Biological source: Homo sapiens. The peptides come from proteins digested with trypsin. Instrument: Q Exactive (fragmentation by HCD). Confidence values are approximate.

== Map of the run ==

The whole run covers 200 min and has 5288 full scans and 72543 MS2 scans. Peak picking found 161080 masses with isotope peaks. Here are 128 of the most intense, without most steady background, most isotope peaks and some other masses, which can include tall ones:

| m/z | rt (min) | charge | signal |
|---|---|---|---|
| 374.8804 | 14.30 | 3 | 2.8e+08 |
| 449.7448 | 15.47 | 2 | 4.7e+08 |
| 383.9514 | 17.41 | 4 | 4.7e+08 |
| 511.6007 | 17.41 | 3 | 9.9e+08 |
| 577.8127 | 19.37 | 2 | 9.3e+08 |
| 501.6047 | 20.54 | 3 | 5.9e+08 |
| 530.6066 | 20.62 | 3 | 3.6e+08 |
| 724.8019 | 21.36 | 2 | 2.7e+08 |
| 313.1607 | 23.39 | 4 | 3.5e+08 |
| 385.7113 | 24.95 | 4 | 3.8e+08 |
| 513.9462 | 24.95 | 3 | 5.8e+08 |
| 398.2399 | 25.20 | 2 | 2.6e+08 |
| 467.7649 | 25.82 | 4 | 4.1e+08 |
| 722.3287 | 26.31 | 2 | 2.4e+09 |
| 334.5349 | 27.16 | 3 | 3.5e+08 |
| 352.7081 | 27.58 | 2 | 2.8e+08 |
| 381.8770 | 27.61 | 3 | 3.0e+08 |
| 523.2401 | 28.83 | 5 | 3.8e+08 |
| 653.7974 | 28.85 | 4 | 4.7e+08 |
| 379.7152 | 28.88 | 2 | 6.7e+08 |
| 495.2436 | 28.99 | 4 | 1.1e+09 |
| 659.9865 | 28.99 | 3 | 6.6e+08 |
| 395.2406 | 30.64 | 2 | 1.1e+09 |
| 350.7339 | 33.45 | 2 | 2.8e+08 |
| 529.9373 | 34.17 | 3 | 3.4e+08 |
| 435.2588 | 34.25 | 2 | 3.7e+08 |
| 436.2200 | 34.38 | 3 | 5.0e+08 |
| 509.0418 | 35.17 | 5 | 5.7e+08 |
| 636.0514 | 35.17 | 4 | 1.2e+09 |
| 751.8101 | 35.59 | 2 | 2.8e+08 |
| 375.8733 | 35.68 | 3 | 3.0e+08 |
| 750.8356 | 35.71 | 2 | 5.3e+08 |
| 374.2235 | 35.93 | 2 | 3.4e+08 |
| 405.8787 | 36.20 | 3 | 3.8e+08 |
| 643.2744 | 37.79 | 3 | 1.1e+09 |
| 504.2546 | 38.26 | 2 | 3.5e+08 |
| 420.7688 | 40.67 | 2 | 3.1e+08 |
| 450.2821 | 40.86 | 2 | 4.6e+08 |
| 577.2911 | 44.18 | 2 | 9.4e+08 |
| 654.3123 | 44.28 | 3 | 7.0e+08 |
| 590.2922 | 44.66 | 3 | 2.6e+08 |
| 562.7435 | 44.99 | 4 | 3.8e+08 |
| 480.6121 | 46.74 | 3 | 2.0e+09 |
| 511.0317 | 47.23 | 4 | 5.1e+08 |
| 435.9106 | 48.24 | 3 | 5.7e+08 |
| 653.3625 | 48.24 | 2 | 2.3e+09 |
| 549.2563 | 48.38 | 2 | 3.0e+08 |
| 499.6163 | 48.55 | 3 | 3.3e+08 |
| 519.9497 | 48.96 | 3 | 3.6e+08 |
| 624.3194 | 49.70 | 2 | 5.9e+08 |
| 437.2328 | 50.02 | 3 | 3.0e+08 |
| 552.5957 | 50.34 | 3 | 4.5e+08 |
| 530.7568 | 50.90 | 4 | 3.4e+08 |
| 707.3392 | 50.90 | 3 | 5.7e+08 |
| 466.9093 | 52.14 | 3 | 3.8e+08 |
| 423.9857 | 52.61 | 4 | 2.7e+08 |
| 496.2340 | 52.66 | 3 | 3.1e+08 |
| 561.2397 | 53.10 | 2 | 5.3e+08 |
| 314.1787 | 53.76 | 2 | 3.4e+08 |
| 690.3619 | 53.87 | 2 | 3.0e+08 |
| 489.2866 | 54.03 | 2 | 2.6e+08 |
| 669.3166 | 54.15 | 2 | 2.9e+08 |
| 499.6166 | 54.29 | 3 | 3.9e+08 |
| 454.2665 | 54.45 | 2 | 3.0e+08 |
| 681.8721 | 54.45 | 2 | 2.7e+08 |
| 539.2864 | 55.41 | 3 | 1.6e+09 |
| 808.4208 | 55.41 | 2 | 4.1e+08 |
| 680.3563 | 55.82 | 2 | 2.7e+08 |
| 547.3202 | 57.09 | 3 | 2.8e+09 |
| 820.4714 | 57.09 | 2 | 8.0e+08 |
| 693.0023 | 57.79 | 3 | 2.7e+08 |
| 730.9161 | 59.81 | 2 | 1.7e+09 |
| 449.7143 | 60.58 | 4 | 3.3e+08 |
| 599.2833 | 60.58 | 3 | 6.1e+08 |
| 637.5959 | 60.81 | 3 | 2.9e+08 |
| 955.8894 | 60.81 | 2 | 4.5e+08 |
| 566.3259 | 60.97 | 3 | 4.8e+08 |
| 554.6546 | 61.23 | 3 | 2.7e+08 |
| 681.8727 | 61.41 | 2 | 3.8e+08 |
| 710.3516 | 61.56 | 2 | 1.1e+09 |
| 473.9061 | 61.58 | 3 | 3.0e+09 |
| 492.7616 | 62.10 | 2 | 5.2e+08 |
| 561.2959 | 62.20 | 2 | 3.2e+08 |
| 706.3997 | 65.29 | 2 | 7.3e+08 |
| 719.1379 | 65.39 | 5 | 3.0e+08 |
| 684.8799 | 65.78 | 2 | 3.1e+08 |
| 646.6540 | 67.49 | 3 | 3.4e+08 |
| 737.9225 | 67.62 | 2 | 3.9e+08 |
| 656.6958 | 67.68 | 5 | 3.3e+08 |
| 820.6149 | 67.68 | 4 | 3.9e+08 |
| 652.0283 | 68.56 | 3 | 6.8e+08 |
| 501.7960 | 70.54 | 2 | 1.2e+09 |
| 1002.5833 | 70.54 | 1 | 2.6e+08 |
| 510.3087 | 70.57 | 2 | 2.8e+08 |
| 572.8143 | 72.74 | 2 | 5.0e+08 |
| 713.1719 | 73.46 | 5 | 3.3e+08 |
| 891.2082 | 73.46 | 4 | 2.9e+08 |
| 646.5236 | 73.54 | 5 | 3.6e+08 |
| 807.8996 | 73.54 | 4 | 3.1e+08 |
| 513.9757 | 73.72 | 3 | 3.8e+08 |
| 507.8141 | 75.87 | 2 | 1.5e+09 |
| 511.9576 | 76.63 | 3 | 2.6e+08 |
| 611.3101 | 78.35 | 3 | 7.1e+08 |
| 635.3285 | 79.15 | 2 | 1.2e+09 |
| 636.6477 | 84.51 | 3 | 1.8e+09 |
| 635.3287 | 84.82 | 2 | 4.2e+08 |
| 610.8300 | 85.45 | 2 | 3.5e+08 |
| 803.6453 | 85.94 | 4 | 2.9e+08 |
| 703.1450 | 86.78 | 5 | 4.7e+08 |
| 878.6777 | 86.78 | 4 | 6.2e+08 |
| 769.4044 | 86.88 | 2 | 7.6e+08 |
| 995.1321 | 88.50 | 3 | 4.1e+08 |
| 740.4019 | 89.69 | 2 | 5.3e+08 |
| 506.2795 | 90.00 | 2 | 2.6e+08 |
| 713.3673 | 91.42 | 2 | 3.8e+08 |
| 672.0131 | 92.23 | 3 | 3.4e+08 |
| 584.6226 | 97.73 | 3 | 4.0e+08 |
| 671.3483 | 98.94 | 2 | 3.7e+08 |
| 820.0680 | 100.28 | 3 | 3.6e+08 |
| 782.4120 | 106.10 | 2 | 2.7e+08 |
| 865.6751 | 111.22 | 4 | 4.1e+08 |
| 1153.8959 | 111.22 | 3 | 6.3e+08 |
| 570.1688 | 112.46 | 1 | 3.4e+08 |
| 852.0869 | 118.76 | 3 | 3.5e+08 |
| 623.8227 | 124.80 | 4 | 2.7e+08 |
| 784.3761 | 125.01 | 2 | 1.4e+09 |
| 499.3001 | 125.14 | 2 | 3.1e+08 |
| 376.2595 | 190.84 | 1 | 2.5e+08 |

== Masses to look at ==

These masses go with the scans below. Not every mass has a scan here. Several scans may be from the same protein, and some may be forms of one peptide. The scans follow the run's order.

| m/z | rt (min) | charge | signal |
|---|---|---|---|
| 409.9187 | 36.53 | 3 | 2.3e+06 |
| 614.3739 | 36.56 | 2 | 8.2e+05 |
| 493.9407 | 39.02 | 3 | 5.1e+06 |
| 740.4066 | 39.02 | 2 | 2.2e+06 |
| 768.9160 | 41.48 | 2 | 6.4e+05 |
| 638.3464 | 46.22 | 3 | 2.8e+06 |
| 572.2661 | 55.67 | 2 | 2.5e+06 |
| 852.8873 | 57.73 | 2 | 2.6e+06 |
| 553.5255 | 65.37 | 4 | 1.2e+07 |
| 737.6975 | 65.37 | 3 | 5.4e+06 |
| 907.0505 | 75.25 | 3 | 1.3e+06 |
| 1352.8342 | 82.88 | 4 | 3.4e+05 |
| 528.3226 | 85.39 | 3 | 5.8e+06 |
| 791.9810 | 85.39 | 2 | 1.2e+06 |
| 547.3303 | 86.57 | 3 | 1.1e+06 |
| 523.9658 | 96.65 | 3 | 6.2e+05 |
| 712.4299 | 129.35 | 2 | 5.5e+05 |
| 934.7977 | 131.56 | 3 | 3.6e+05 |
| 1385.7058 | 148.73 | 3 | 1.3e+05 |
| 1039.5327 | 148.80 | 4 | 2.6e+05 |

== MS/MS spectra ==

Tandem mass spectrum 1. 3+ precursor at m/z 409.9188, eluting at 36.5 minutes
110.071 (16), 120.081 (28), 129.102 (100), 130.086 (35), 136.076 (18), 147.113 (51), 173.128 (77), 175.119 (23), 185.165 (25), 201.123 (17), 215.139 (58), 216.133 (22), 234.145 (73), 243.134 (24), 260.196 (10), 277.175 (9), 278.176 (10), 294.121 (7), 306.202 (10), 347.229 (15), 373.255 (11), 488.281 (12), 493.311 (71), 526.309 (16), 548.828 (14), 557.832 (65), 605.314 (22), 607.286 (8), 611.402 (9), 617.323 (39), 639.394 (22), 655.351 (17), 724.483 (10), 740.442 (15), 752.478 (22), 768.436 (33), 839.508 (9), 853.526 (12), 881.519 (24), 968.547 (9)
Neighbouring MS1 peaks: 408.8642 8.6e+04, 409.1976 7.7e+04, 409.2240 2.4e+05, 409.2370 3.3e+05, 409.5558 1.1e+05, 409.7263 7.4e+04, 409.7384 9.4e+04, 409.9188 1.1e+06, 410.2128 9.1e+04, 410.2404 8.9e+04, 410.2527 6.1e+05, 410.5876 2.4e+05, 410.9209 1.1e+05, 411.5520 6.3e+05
Best match: IEAIRGQILSK (high)
Source protein: Transforming growth factor beta-2 proprotein (TGFB2, P61812) (or a close relative)
Annotated peaks:
129.102: y1-H2O
130.086: y1-NH3
147.113: y1
173.128: LS-CO internal
201.123: LS internal
215.139: a2
216.133: y2-H2O
234.145: y2
243.134: b2
347.229: y3
493.311: y9²⁺
548.828: y10-H2O²⁺
557.832: y10²⁺
740.442: a7
768.436: b7
853.526: a8
881.519: b8

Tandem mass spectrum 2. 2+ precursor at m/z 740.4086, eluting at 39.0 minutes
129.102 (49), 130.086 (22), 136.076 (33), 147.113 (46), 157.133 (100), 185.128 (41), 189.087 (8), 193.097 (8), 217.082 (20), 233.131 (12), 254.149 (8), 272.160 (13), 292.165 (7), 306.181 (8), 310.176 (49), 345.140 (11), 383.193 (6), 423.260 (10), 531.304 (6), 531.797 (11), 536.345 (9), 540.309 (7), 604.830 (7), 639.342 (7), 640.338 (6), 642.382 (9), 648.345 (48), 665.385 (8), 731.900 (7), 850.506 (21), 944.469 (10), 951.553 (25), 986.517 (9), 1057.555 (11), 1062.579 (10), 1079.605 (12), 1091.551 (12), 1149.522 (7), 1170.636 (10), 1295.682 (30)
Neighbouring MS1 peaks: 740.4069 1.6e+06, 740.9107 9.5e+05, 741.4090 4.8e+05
Best match: AISEQTGKELLYK (high)
Source protein: ATP-citrate synthase (ACLY, P53396)
Annotated peaks:
129.102: y1-H2O
130.086: y1-NH3
136.076: imm(Y)
147.113: y1
157.133: a2
185.128: b2
189.087: SE-CO internal
217.082: SE internal
254.149: b3-H2O
272.160: b3
292.165: y2-H2O
310.176: y2
345.140: SEQ internal
383.193: b4-H2O
423.260: y3
531.304: y9-H2O²⁺
531.797: y9-NH3²⁺
536.345: y4
540.309: y9²⁺
604.830: y10²⁺
639.342: y11-H2O²⁺
648.345: y11²⁺
665.385: y5
731.900: parent-NH3²⁺
850.506: y7
944.469: b9
951.553: y8
1057.555: b10
1062.579: y9-NH3
1079.605: y9
1170.636: b11
1295.682: y11

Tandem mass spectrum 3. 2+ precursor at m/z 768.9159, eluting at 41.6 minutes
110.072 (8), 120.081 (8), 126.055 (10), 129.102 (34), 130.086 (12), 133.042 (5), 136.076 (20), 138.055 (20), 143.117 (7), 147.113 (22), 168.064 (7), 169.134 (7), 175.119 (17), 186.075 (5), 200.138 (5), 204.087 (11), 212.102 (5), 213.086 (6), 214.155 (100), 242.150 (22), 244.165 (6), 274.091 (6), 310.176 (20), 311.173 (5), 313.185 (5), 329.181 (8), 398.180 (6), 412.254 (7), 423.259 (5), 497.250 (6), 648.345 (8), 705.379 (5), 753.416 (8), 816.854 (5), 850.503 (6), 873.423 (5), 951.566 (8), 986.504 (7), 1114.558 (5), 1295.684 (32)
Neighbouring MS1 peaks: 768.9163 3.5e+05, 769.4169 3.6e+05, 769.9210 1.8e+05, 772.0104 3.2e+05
Compared with scan 2, this peptide measures about 57.01 Da heavier. Shared peaks include that scan's y1, y2, y3, y7, y11 and y11²⁺. Moved by the same mass: that scan's b2 to 242.150, b3 to 329.181.
Best match: [Carbamidomethyl]-AISEQTGKELLYK (low)
Source protein: ATP-citrate synthase (ACLY, P53396), if the peptide is right
Annotated peaks:
129.102: y1-H2O
130.086: y1-NH3
136.076: imm(Y)
147.113: y1
214.155: a2
242.150: b2
310.176: y2
311.173: b3-H2O
329.181: b3
423.259: y3
648.345: y11²⁺
850.503: y7
1295.684: y11

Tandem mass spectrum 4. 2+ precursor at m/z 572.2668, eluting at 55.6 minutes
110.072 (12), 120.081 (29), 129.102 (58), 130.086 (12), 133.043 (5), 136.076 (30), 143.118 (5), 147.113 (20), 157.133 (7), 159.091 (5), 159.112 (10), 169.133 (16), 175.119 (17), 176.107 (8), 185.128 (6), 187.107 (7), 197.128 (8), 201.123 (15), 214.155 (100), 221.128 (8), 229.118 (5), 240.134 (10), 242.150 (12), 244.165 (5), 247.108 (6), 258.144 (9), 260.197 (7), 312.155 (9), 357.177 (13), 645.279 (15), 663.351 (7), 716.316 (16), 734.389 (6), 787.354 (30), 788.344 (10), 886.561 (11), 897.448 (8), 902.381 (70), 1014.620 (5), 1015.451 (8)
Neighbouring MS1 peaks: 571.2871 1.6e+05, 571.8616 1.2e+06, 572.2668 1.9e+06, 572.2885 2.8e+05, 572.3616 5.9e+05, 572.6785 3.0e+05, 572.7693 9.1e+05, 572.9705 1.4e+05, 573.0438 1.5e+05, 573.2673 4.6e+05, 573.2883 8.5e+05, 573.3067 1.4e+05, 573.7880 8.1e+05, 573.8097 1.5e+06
Best match: [Carbamidomethyl]-ALDAAYC[Carbamidomethyl]FR (medium)
Source protein: Transforming growth factor beta-2 proprotein (TGFB2, P61812), if the peptide is right
Annotated peaks:
120.081: imm(F)
133.043: imm(C(cam))
136.076: imm(Y)
175.119: y1
201.123: LD-CO internal
214.155: a2
229.118: LD internal
242.150: b2
357.177: b3
645.279: y4
716.316: y5
787.354: y6
902.381: y7

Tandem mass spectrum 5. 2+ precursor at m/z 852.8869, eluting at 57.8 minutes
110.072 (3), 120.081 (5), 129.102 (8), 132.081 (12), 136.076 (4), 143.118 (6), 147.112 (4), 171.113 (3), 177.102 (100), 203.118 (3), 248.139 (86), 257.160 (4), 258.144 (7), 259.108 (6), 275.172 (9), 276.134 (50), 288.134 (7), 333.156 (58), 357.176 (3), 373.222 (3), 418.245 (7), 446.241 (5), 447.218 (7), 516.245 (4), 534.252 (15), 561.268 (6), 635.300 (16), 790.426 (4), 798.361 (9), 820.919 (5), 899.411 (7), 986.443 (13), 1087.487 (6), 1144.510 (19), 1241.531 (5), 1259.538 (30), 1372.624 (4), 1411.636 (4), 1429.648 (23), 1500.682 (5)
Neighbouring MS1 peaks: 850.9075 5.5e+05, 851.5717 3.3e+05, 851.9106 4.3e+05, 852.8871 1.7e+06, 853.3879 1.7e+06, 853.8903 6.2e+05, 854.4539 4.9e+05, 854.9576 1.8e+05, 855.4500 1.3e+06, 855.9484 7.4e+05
Best match: [Carbamidomethyl]-FAGIDGTSTYTSGDQK (medium)
Source protein: Transforming growth factor beta-2 proprotein (TGFB2, P61812), if the peptide is right
Annotated peaks:
120.081: imm(F)
129.102: y1-H2O
136.076: imm(Y)
143.118: GI-CO internal
147.112: y1
171.113: GI internal
177.102: a1
248.139: a2
257.160: y2-H2O
258.144: y2-NH3
275.172: y2
276.134: b2
333.156: b3
357.176: AGID internal
418.245: a4
446.241: b4
447.218: y4
516.245: y5-H2O
534.252: y5
561.268: b5
635.300: y6
798.361: y7
899.411: y8
986.443: y9
1087.487: y10
1144.510: y11
1241.531: y12-H2O
1259.538: y12
1372.624: y13
1411.636: y14-H2O
1429.648: y14
1500.682: y15

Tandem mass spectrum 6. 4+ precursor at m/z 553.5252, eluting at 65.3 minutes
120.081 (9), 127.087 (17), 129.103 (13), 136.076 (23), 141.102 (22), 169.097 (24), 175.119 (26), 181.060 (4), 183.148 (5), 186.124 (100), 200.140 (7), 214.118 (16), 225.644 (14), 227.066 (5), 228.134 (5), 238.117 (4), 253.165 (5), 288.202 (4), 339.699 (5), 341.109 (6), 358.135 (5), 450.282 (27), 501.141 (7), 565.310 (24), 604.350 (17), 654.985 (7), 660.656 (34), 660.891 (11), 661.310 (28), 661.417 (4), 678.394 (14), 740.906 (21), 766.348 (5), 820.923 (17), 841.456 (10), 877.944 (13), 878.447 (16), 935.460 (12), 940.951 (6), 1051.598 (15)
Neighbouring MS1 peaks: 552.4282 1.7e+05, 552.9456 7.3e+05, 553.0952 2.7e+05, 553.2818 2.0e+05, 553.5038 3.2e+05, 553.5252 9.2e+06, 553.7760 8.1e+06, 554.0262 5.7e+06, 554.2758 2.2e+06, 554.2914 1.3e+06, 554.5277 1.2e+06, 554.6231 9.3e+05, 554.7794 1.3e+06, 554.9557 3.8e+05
Best match: NVQDNC[Carbamidomethyl]C[Carbamidomethyl]LRPLYIDFKR (high)
Source protein: Transforming growth factor beta-2 proprotein (TGFB2, P61812)
Annotated peaks:
120.081: imm(F)
136.076: imm(Y)
175.119: y1
186.124: a2
200.140: VQ-CO internal
214.118: b2
225.644: y3²⁺
228.134: VQ internal
339.699: y5²⁺
358.135: QDN internal
450.282: y3
565.310: y4
604.350: y9²⁺
660.891: y10²⁺
678.394: y5
740.906: y11²⁺
820.923: y12²⁺
841.456: y6
877.944: y13²⁺
878.447: y13²⁺ M+1
935.460: y14²⁺
1051.598: y8

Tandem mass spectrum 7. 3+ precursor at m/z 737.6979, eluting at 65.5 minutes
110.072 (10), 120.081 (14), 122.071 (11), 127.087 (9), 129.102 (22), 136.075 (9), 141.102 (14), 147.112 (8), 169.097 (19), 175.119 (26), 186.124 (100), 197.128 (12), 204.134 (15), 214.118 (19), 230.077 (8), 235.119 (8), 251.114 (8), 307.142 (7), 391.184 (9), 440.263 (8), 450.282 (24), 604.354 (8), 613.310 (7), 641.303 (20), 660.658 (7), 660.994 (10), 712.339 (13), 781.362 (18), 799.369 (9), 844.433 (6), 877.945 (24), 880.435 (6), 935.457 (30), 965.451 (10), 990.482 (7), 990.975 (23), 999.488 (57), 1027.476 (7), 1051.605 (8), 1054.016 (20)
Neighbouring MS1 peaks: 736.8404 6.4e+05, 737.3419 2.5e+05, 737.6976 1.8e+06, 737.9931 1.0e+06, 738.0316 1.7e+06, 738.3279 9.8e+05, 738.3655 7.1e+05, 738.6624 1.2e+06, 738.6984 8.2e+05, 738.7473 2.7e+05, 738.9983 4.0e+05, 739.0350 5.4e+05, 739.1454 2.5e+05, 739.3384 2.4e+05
Same neutral mass as scan 6, at another charge and at about the same time. Recurring here: that scan's b2, y1, y3, y9²⁺, y13²⁺ and y14²⁺.
Best match: NVQDNC[Carbamidomethyl]C[Carbamidomethyl]LRPLYIDFKR (fairly high)
Source protein: Transforming growth factor beta-2 proprotein (TGFB2, P61812)
Annotated peaks:
120.081: imm(F)
136.075: imm(Y)
175.119: y1
186.124: a2
214.118: b2
230.077: DN internal
450.282: y3
604.354: y9²⁺
877.945: y13²⁺
935.457: y14²⁺
990.482: y15-H2O²⁺
990.975: y15-NH3²⁺
999.488: y15²⁺

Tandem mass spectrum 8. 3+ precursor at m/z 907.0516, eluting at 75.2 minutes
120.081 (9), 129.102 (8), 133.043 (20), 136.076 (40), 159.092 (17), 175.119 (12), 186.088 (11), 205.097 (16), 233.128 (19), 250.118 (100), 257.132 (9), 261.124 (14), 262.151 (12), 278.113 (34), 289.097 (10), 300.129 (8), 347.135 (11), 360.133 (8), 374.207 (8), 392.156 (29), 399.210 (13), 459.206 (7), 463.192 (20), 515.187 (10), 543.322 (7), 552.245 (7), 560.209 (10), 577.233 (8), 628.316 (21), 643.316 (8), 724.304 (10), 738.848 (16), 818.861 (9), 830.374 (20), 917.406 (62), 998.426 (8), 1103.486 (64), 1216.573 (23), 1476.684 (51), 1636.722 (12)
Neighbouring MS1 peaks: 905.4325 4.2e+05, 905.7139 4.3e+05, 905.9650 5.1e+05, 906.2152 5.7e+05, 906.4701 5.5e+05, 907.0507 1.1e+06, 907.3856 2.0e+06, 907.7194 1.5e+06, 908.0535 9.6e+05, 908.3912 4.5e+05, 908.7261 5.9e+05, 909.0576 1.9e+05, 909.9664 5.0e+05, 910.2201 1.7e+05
Best match: [Carbamidomethyl]-GYNANFC[Carbamidomethyl]AGAC[Carbamidomethyl]PYLWSSDTQHSR (medium)
Source protein: Transforming growth factor beta-2 proprotein (TGFB2, P61812), if the peptide is right
Annotated peaks:
120.081: imm(F)
133.043: imm(C(cam))
136.076: imm(Y)
159.092: imm(W)
175.119: y1
186.088: NA internal
233.128: PY-CO internal
250.118: a2
261.124: PY internal
262.151: y2
278.113: b2
289.097: C[Carbamidomethyl]AG internal
300.129: NAN internal
360.133: C[Carbamidomethyl]AGA internal
374.207: PYL internal
392.156: b3
399.210: y3
459.206: y8²⁺
463.192: b4
552.245: y9²⁺
560.209: b5-NH3
577.233: b5
628.316: y5
724.304: b6
738.848: y12²⁺
818.861: y13²⁺
830.374: y7
917.406: y8
998.426: y17²⁺
1103.486: y9
1216.573: y10
1476.684: y12
1636.722: y13

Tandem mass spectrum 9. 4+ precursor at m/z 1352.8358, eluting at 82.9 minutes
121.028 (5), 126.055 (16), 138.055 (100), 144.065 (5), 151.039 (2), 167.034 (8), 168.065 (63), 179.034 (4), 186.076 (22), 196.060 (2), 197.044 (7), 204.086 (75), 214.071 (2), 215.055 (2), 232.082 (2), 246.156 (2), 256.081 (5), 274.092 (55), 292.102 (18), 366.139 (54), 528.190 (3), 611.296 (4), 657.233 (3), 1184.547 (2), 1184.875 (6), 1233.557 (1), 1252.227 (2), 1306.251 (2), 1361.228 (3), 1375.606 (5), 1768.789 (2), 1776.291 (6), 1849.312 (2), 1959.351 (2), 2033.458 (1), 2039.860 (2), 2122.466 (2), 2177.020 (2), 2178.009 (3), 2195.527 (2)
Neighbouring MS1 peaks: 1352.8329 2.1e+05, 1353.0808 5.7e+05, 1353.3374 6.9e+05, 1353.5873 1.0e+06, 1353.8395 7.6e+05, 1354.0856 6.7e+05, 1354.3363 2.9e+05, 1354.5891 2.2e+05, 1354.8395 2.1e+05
Best match: unassigned

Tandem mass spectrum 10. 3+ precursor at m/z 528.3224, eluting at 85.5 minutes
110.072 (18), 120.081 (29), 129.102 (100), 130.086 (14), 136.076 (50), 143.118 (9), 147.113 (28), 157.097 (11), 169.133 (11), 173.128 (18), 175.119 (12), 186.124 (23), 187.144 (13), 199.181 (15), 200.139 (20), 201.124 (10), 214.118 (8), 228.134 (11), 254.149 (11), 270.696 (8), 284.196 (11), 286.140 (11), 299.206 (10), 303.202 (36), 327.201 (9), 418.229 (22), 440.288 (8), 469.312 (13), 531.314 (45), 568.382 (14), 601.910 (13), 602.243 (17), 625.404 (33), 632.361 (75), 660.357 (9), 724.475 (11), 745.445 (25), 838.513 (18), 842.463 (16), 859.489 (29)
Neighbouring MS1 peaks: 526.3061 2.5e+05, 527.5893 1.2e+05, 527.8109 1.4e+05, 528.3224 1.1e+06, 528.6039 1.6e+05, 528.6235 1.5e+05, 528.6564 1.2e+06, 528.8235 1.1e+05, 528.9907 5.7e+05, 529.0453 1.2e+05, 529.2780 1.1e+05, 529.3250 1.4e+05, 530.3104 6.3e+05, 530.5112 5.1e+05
Best match: GKLGLVGVNLTLDGVK (high)
Source protein: ATP-citrate synthase (ACLY, P53396)
Annotated peaks:
129.102: y1-H2O
130.086: y1-NH3
147.113: y1
157.097: VG internal
186.124: b2
200.139: NL-CO internal
214.118: VN internal
228.134: NL internal
284.196: LGL internal
286.140: LDG internal
299.206: b3
303.202: y3
327.201: VNL internal
418.229: y4
469.312: b5
531.314: y5
568.382: b6
625.404: b7
632.361: y6
724.475: b8
745.445: y7
838.513: b9
842.463: y8-NH3
859.489: y8

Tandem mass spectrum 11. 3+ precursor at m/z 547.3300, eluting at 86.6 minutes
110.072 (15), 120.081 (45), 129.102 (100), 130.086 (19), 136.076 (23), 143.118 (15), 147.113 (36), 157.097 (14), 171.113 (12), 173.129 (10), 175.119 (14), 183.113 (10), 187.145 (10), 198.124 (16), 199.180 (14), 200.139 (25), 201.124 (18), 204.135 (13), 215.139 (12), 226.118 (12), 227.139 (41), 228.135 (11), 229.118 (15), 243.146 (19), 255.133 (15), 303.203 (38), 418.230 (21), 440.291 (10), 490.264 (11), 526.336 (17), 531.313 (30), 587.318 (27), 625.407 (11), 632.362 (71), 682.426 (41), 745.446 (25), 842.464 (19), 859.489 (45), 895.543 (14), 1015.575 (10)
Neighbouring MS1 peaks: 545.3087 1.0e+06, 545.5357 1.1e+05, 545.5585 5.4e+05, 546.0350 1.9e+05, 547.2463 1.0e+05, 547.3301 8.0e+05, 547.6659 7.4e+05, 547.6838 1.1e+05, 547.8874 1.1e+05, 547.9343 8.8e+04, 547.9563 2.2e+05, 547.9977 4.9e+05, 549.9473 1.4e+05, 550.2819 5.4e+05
Compared with scan 10, the neutral mass is about 57.02 Da heavier. Recurring here: scan 10's y1, y3, y4, y5, y6, y7 and y8. Shifted by that mass: that scan's b2 to 243.146, b5 to 526.336, b6 to 625.407, b7 to 682.426, b9 to 895.543.
Best match: [Carbamidomethyl]-GKLGLVGVNLTLDGVK (low) / GK[Carbamidomethyl]LGLVGVNLTLDGVK (very low)
The site of the modification is ambiguous.
Source protein: ATP-citrate synthase (ACLY, P53396), if the peptide is right
Annotated peaks, assuming the first:
129.102: y1-H2O
130.086: y1-NH3
143.118: LG-CO internal
147.113: y1
157.097: VG internal
171.113: LG internal
187.145: LT-CO internal
198.124: b4-H2O²⁺
200.139: NL-CO internal
201.124: LD-CO internal
215.139: LT internal
226.118: b2-NH3
228.135: NL internal
229.118: LD internal
243.146: b2
303.203: y3
418.230: y4
526.336: b5
531.313: y5
625.407: b6
632.362: y6
682.426: b7
745.446: y7
842.464: y8-NH3
859.489: y8
895.543: b9
1015.575: y10

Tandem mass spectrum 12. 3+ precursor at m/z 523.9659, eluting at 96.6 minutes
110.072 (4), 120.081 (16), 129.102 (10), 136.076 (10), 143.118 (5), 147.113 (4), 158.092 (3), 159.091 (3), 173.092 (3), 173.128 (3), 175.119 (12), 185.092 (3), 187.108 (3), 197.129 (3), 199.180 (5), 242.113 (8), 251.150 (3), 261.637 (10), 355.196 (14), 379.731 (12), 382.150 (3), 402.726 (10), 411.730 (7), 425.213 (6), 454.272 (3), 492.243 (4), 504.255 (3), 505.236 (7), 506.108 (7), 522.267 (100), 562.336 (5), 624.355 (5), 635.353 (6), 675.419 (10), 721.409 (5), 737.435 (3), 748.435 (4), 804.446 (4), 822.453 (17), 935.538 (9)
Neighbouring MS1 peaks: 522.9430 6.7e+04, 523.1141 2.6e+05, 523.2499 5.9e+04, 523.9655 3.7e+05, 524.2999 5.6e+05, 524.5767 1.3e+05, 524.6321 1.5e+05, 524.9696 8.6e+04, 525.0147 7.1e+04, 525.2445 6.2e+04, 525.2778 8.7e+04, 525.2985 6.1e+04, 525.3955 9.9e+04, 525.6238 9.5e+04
Best match: TPHLLLM[Oxidation]LLPSYR (high)
Source protein: Transforming growth factor beta-2 proprotein (TGFB2, P61812)
Annotated peaks:
110.072: imm(H)
136.076: imm(Y)
158.092: y1-NH3
175.119: y1
185.092: PS internal
251.150: HL internal
261.637: y4²⁺
402.726: b7-H2O²⁺
411.730: b7²⁺
425.213: y3
504.255: y4-H2O
505.236: y4-NH3
522.267: y4
562.336: b5
635.353: y5
675.419: b6
721.409: PHLLLM[Oxidation] internal
748.435: y6
804.446: b7-H2O
822.453: b7
935.538: b8

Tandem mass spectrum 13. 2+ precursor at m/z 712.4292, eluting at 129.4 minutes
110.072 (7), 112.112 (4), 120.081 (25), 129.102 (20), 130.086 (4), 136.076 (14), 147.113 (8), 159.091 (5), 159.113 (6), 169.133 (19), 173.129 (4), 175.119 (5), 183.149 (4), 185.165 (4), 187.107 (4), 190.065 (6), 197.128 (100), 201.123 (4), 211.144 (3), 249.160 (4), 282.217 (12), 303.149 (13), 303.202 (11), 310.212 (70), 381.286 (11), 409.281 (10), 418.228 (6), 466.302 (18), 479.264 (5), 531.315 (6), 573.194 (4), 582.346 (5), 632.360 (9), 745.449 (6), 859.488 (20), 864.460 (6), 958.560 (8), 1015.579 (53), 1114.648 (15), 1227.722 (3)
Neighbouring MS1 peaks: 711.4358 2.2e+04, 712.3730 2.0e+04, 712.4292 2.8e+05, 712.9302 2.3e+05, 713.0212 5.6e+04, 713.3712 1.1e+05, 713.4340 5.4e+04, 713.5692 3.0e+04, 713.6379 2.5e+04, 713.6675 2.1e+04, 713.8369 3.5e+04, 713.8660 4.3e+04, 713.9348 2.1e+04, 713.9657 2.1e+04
Compared with scan 10, this peptide measures about 159.10 Da lighter. Shared peaks include that scan's y1, y3, y4, y5, y6, y7 and y8. Moved by the same mass: that scan's b5 to 310.212 (b3 here), b6 to 409.281 (b4 here), b7 to 466.302 (b5 here).
Best match: [Delta:H(2)C(2)]-LGLVGVNLTLDGVK (fairly high)
Source protein: ATP-citrate synthase (ACLY, P53396)
Annotated peaks:
112.112: a1
129.102: y1-H2O
130.086: y1-NH3
147.113: y1
169.133: a2
197.128: b2
282.217: a3
303.202: y3
310.212: b3
381.286: a4
409.281: b4
418.228: y4
466.302: b5
531.315: y5
632.360: y6
745.449: y7
859.488: y8
958.560: y9
1015.579: y10
1114.648: y11
1227.722: y12

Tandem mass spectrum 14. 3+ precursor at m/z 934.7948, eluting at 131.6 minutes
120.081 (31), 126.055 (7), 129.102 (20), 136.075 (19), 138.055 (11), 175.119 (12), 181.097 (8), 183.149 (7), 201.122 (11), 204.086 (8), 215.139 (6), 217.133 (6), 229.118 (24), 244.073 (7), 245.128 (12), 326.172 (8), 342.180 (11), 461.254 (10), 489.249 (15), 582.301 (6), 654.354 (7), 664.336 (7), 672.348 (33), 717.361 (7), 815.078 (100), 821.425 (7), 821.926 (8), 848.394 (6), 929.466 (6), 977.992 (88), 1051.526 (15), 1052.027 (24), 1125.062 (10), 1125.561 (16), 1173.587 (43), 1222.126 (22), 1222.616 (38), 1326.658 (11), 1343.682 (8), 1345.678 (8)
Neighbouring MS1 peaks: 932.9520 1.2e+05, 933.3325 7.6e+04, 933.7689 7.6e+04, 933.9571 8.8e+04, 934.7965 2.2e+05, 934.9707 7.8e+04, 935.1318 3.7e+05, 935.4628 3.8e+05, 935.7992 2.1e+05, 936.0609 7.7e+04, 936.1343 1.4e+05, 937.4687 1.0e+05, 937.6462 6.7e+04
Best match: IDMPPFFPSENAIPPTFYRPYFR (high)
Source protein: Transforming growth factor beta-2 proprotein (TGFB2, P61812)
Annotated peaks:
120.081: imm(F)
136.075: imm(Y)
175.119: y1
201.122: a2
217.133: PF-CO internal
229.118: b2
245.128: PF internal
342.180: PPF internal
489.249: PPFF internal
582.301: y4
672.348: y10²⁺
815.078: y20³⁺
821.425: y13²⁺
821.926: y13²⁺ M+1
848.394: b7
929.466: y15²⁺
977.992: y16²⁺
1051.526: y17²⁺
1052.027: y17²⁺ M+1
1125.062: y18²⁺
1125.561: y18²⁺ M+1
1173.587: y19²⁺
1326.658: y10-NH3
1343.682: y10

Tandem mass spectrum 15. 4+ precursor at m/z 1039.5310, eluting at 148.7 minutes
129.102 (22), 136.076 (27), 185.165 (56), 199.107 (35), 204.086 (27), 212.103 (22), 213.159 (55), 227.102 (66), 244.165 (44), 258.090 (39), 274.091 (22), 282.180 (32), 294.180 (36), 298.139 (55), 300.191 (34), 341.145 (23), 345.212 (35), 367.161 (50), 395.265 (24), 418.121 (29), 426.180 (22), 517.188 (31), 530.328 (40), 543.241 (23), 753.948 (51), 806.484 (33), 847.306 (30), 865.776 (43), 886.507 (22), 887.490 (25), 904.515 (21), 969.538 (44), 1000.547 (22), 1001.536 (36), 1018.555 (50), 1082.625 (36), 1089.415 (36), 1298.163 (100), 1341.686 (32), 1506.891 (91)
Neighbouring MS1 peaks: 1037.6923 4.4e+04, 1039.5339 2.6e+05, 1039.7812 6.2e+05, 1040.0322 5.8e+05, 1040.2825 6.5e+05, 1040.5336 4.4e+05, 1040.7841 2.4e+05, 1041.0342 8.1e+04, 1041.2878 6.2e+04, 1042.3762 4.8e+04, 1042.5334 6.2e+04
Best match: VLSLYNTINPEASASPC[Carbamidomethyl]C[Carbamidomethyl]VSQDLEPLTILYYIGKTPK (fairly high)
Source protein: Transforming growth factor beta-2 proprotein (TGFB2, P61812)
Annotated peaks:
129.102: y1-H2O
136.076: imm(Y)
185.165: a2
199.107: TP internal
212.103: NP internal
213.159: b2
227.102: PE internal
244.165: y2
258.090: PC[Carbamidomethyl] internal
282.180: b3-H2O
298.139: PEA internal
300.191: b3
341.145: NPE internal
345.212: y3
395.265: b4-H2O
418.121: PC[Carbamidomethyl]C[Carbamidomethyl] internal
517.188: PC[Carbamidomethyl]C[Carbamidomethyl]V internal
530.328: y5
543.241: PEASAS internal
753.948: y13²⁺
865.776: y22³⁺
886.507: b8-H2O
887.490: b8-NH3
904.515: b8
969.538: y8
1000.547: b9-H2O
1001.536: b9-NH3
1018.555: b9
1082.625: y9
1298.163: y22²⁺
1341.686: y23²⁺
1506.891: y13

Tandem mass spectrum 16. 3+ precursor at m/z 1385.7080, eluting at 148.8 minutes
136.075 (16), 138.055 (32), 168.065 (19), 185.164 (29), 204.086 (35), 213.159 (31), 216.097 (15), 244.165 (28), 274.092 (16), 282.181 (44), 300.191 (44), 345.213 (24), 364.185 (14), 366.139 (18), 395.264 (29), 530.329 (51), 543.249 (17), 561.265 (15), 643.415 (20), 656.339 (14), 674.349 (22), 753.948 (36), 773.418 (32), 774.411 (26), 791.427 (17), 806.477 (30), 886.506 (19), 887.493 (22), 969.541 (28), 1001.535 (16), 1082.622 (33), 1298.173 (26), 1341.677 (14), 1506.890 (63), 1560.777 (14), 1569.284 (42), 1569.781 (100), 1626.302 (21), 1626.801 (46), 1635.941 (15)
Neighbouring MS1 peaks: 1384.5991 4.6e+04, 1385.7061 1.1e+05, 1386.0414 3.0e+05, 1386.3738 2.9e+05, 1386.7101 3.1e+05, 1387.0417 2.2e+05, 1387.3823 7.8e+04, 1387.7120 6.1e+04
Same neutral mass as scan 15, in a different charge state and at about the same time. Shared peaks include scan 15's y3, y5, y8, y9, y13, y13²⁺, y22²⁺ and y23²⁺.
Best match: VLSLYNTINPEASASPC[Carbamidomethyl]C[Carbamidomethyl]VSQDLEPLTILYYIGKTPK (fairly high)
Source protein: Transforming growth factor beta-2 proprotein (TGFB2, P61812)
Annotated peaks:
136.075: imm(Y)
185.164: a2
213.159: b2
216.097: NT internal
244.165: y2
282.181: b3-H2O
300.191: b3
345.213: y3
364.185: SLY internal
395.264: b4-H2O
530.329: y5
643.415: y6
753.948: y13²⁺
773.418: b7-H2O
791.427: b7
806.477: y7
886.506: b8-H2O
887.493: b8-NH3
969.541: y8
1001.535: b9-NH3
1082.622: y9
1298.173: y22²⁺
1341.677: y23²⁺
1506.890: y13
1560.777: b15
1569.284: y28²⁺
1569.781: y28²⁺ M+1
1626.302: y29²⁺
1626.801: y29²⁺ M+1
1635.941: y14

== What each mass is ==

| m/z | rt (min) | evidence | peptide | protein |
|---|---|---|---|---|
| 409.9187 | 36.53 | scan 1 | IEAIRGQILSK | TGFB2 (or a close relative) |
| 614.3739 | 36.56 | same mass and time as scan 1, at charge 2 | IEAIRGQILSK | TGFB2 (or a close relative) |
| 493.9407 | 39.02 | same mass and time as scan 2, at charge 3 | AISEQTGKELLYK | ACLY |
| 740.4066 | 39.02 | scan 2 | AISEQTGKELLYK | ACLY |
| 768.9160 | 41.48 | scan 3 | [Carbamidomethyl]-AISEQTGKELLYK (uncertain) | ACLY, if the peptide is right |
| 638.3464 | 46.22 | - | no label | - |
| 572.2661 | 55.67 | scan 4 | [Carbamidomethyl]-ALDAAYC[Carbamidomethyl]FR (uncertain) | TGFB2, if the peptide is right |
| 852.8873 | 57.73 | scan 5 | [Carbamidomethyl]-FAGIDGTSTYTSGDQK (uncertain) | TGFB2, if the peptide is right |
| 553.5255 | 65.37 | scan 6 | NVQDNC[Carbamidomethyl]C[Carbamidomethyl]LRPLYIDFKR | TGFB2 |
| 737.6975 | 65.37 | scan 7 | NVQDNC[Carbamidomethyl]C[Carbamidomethyl]LRPLYIDFKR | TGFB2 |
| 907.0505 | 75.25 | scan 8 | [Carbamidomethyl]-GYNANFC[Carbamidomethyl]AGAC[Carbamidomethyl]PYLWSSDTQHSR (uncertain) | TGFB2, if the peptide is right |
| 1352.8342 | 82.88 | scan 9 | no label | - |
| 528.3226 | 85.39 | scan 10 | GKLGLVGVNLTLDGVK | ACLY |
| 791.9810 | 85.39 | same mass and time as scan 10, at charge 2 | GKLGLVGVNLTLDGVK | ACLY |
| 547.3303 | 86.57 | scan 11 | [Carbamidomethyl]-GKLGLVGVNLTLDGVK (uncertain) | ACLY, if the peptide is right |
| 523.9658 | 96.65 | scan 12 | TPHLLLM[Oxidation]LLPSYR | TGFB2 |
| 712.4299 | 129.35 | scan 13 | [Delta:H(2)C(2)]-LGLVGVNLTLDGVK | ACLY |
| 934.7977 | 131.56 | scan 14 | IDMPPFFPSENAIPPTFYRPYFR | TGFB2 |
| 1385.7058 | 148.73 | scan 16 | VLSLYNTINPEASASPC[Carbamidomethyl]C[Carbamidomethyl]VSQDLEPLTILYYIGKTPK | TGFB2 |
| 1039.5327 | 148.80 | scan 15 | VLSLYNTINPEASASPC[Carbamidomethyl]C[Carbamidomethyl]VSQDLEPLTILYYIGKTPK | TGFB2 |

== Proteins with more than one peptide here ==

- Scans 1, 6, 7, 12, 14, 15 and 16: 5 peptides of Transforming growth factor beta-2 proprotein (TGFB2, P61812). These scans cover residues 37-47, 106-128, 278-290, 312-328 and 363-399 of its 414 residues. 1 of the peptides could also come from a close relative. Scans 4, 5 and 8 may belong here too.
- Scans 2, 10 and 13: 3 peptides of ATP-citrate synthase (ACLY, P53396). These scans cover residues 5-17 and 67-82 of its 1101 residues. Scans 3 and 11 may belong here too.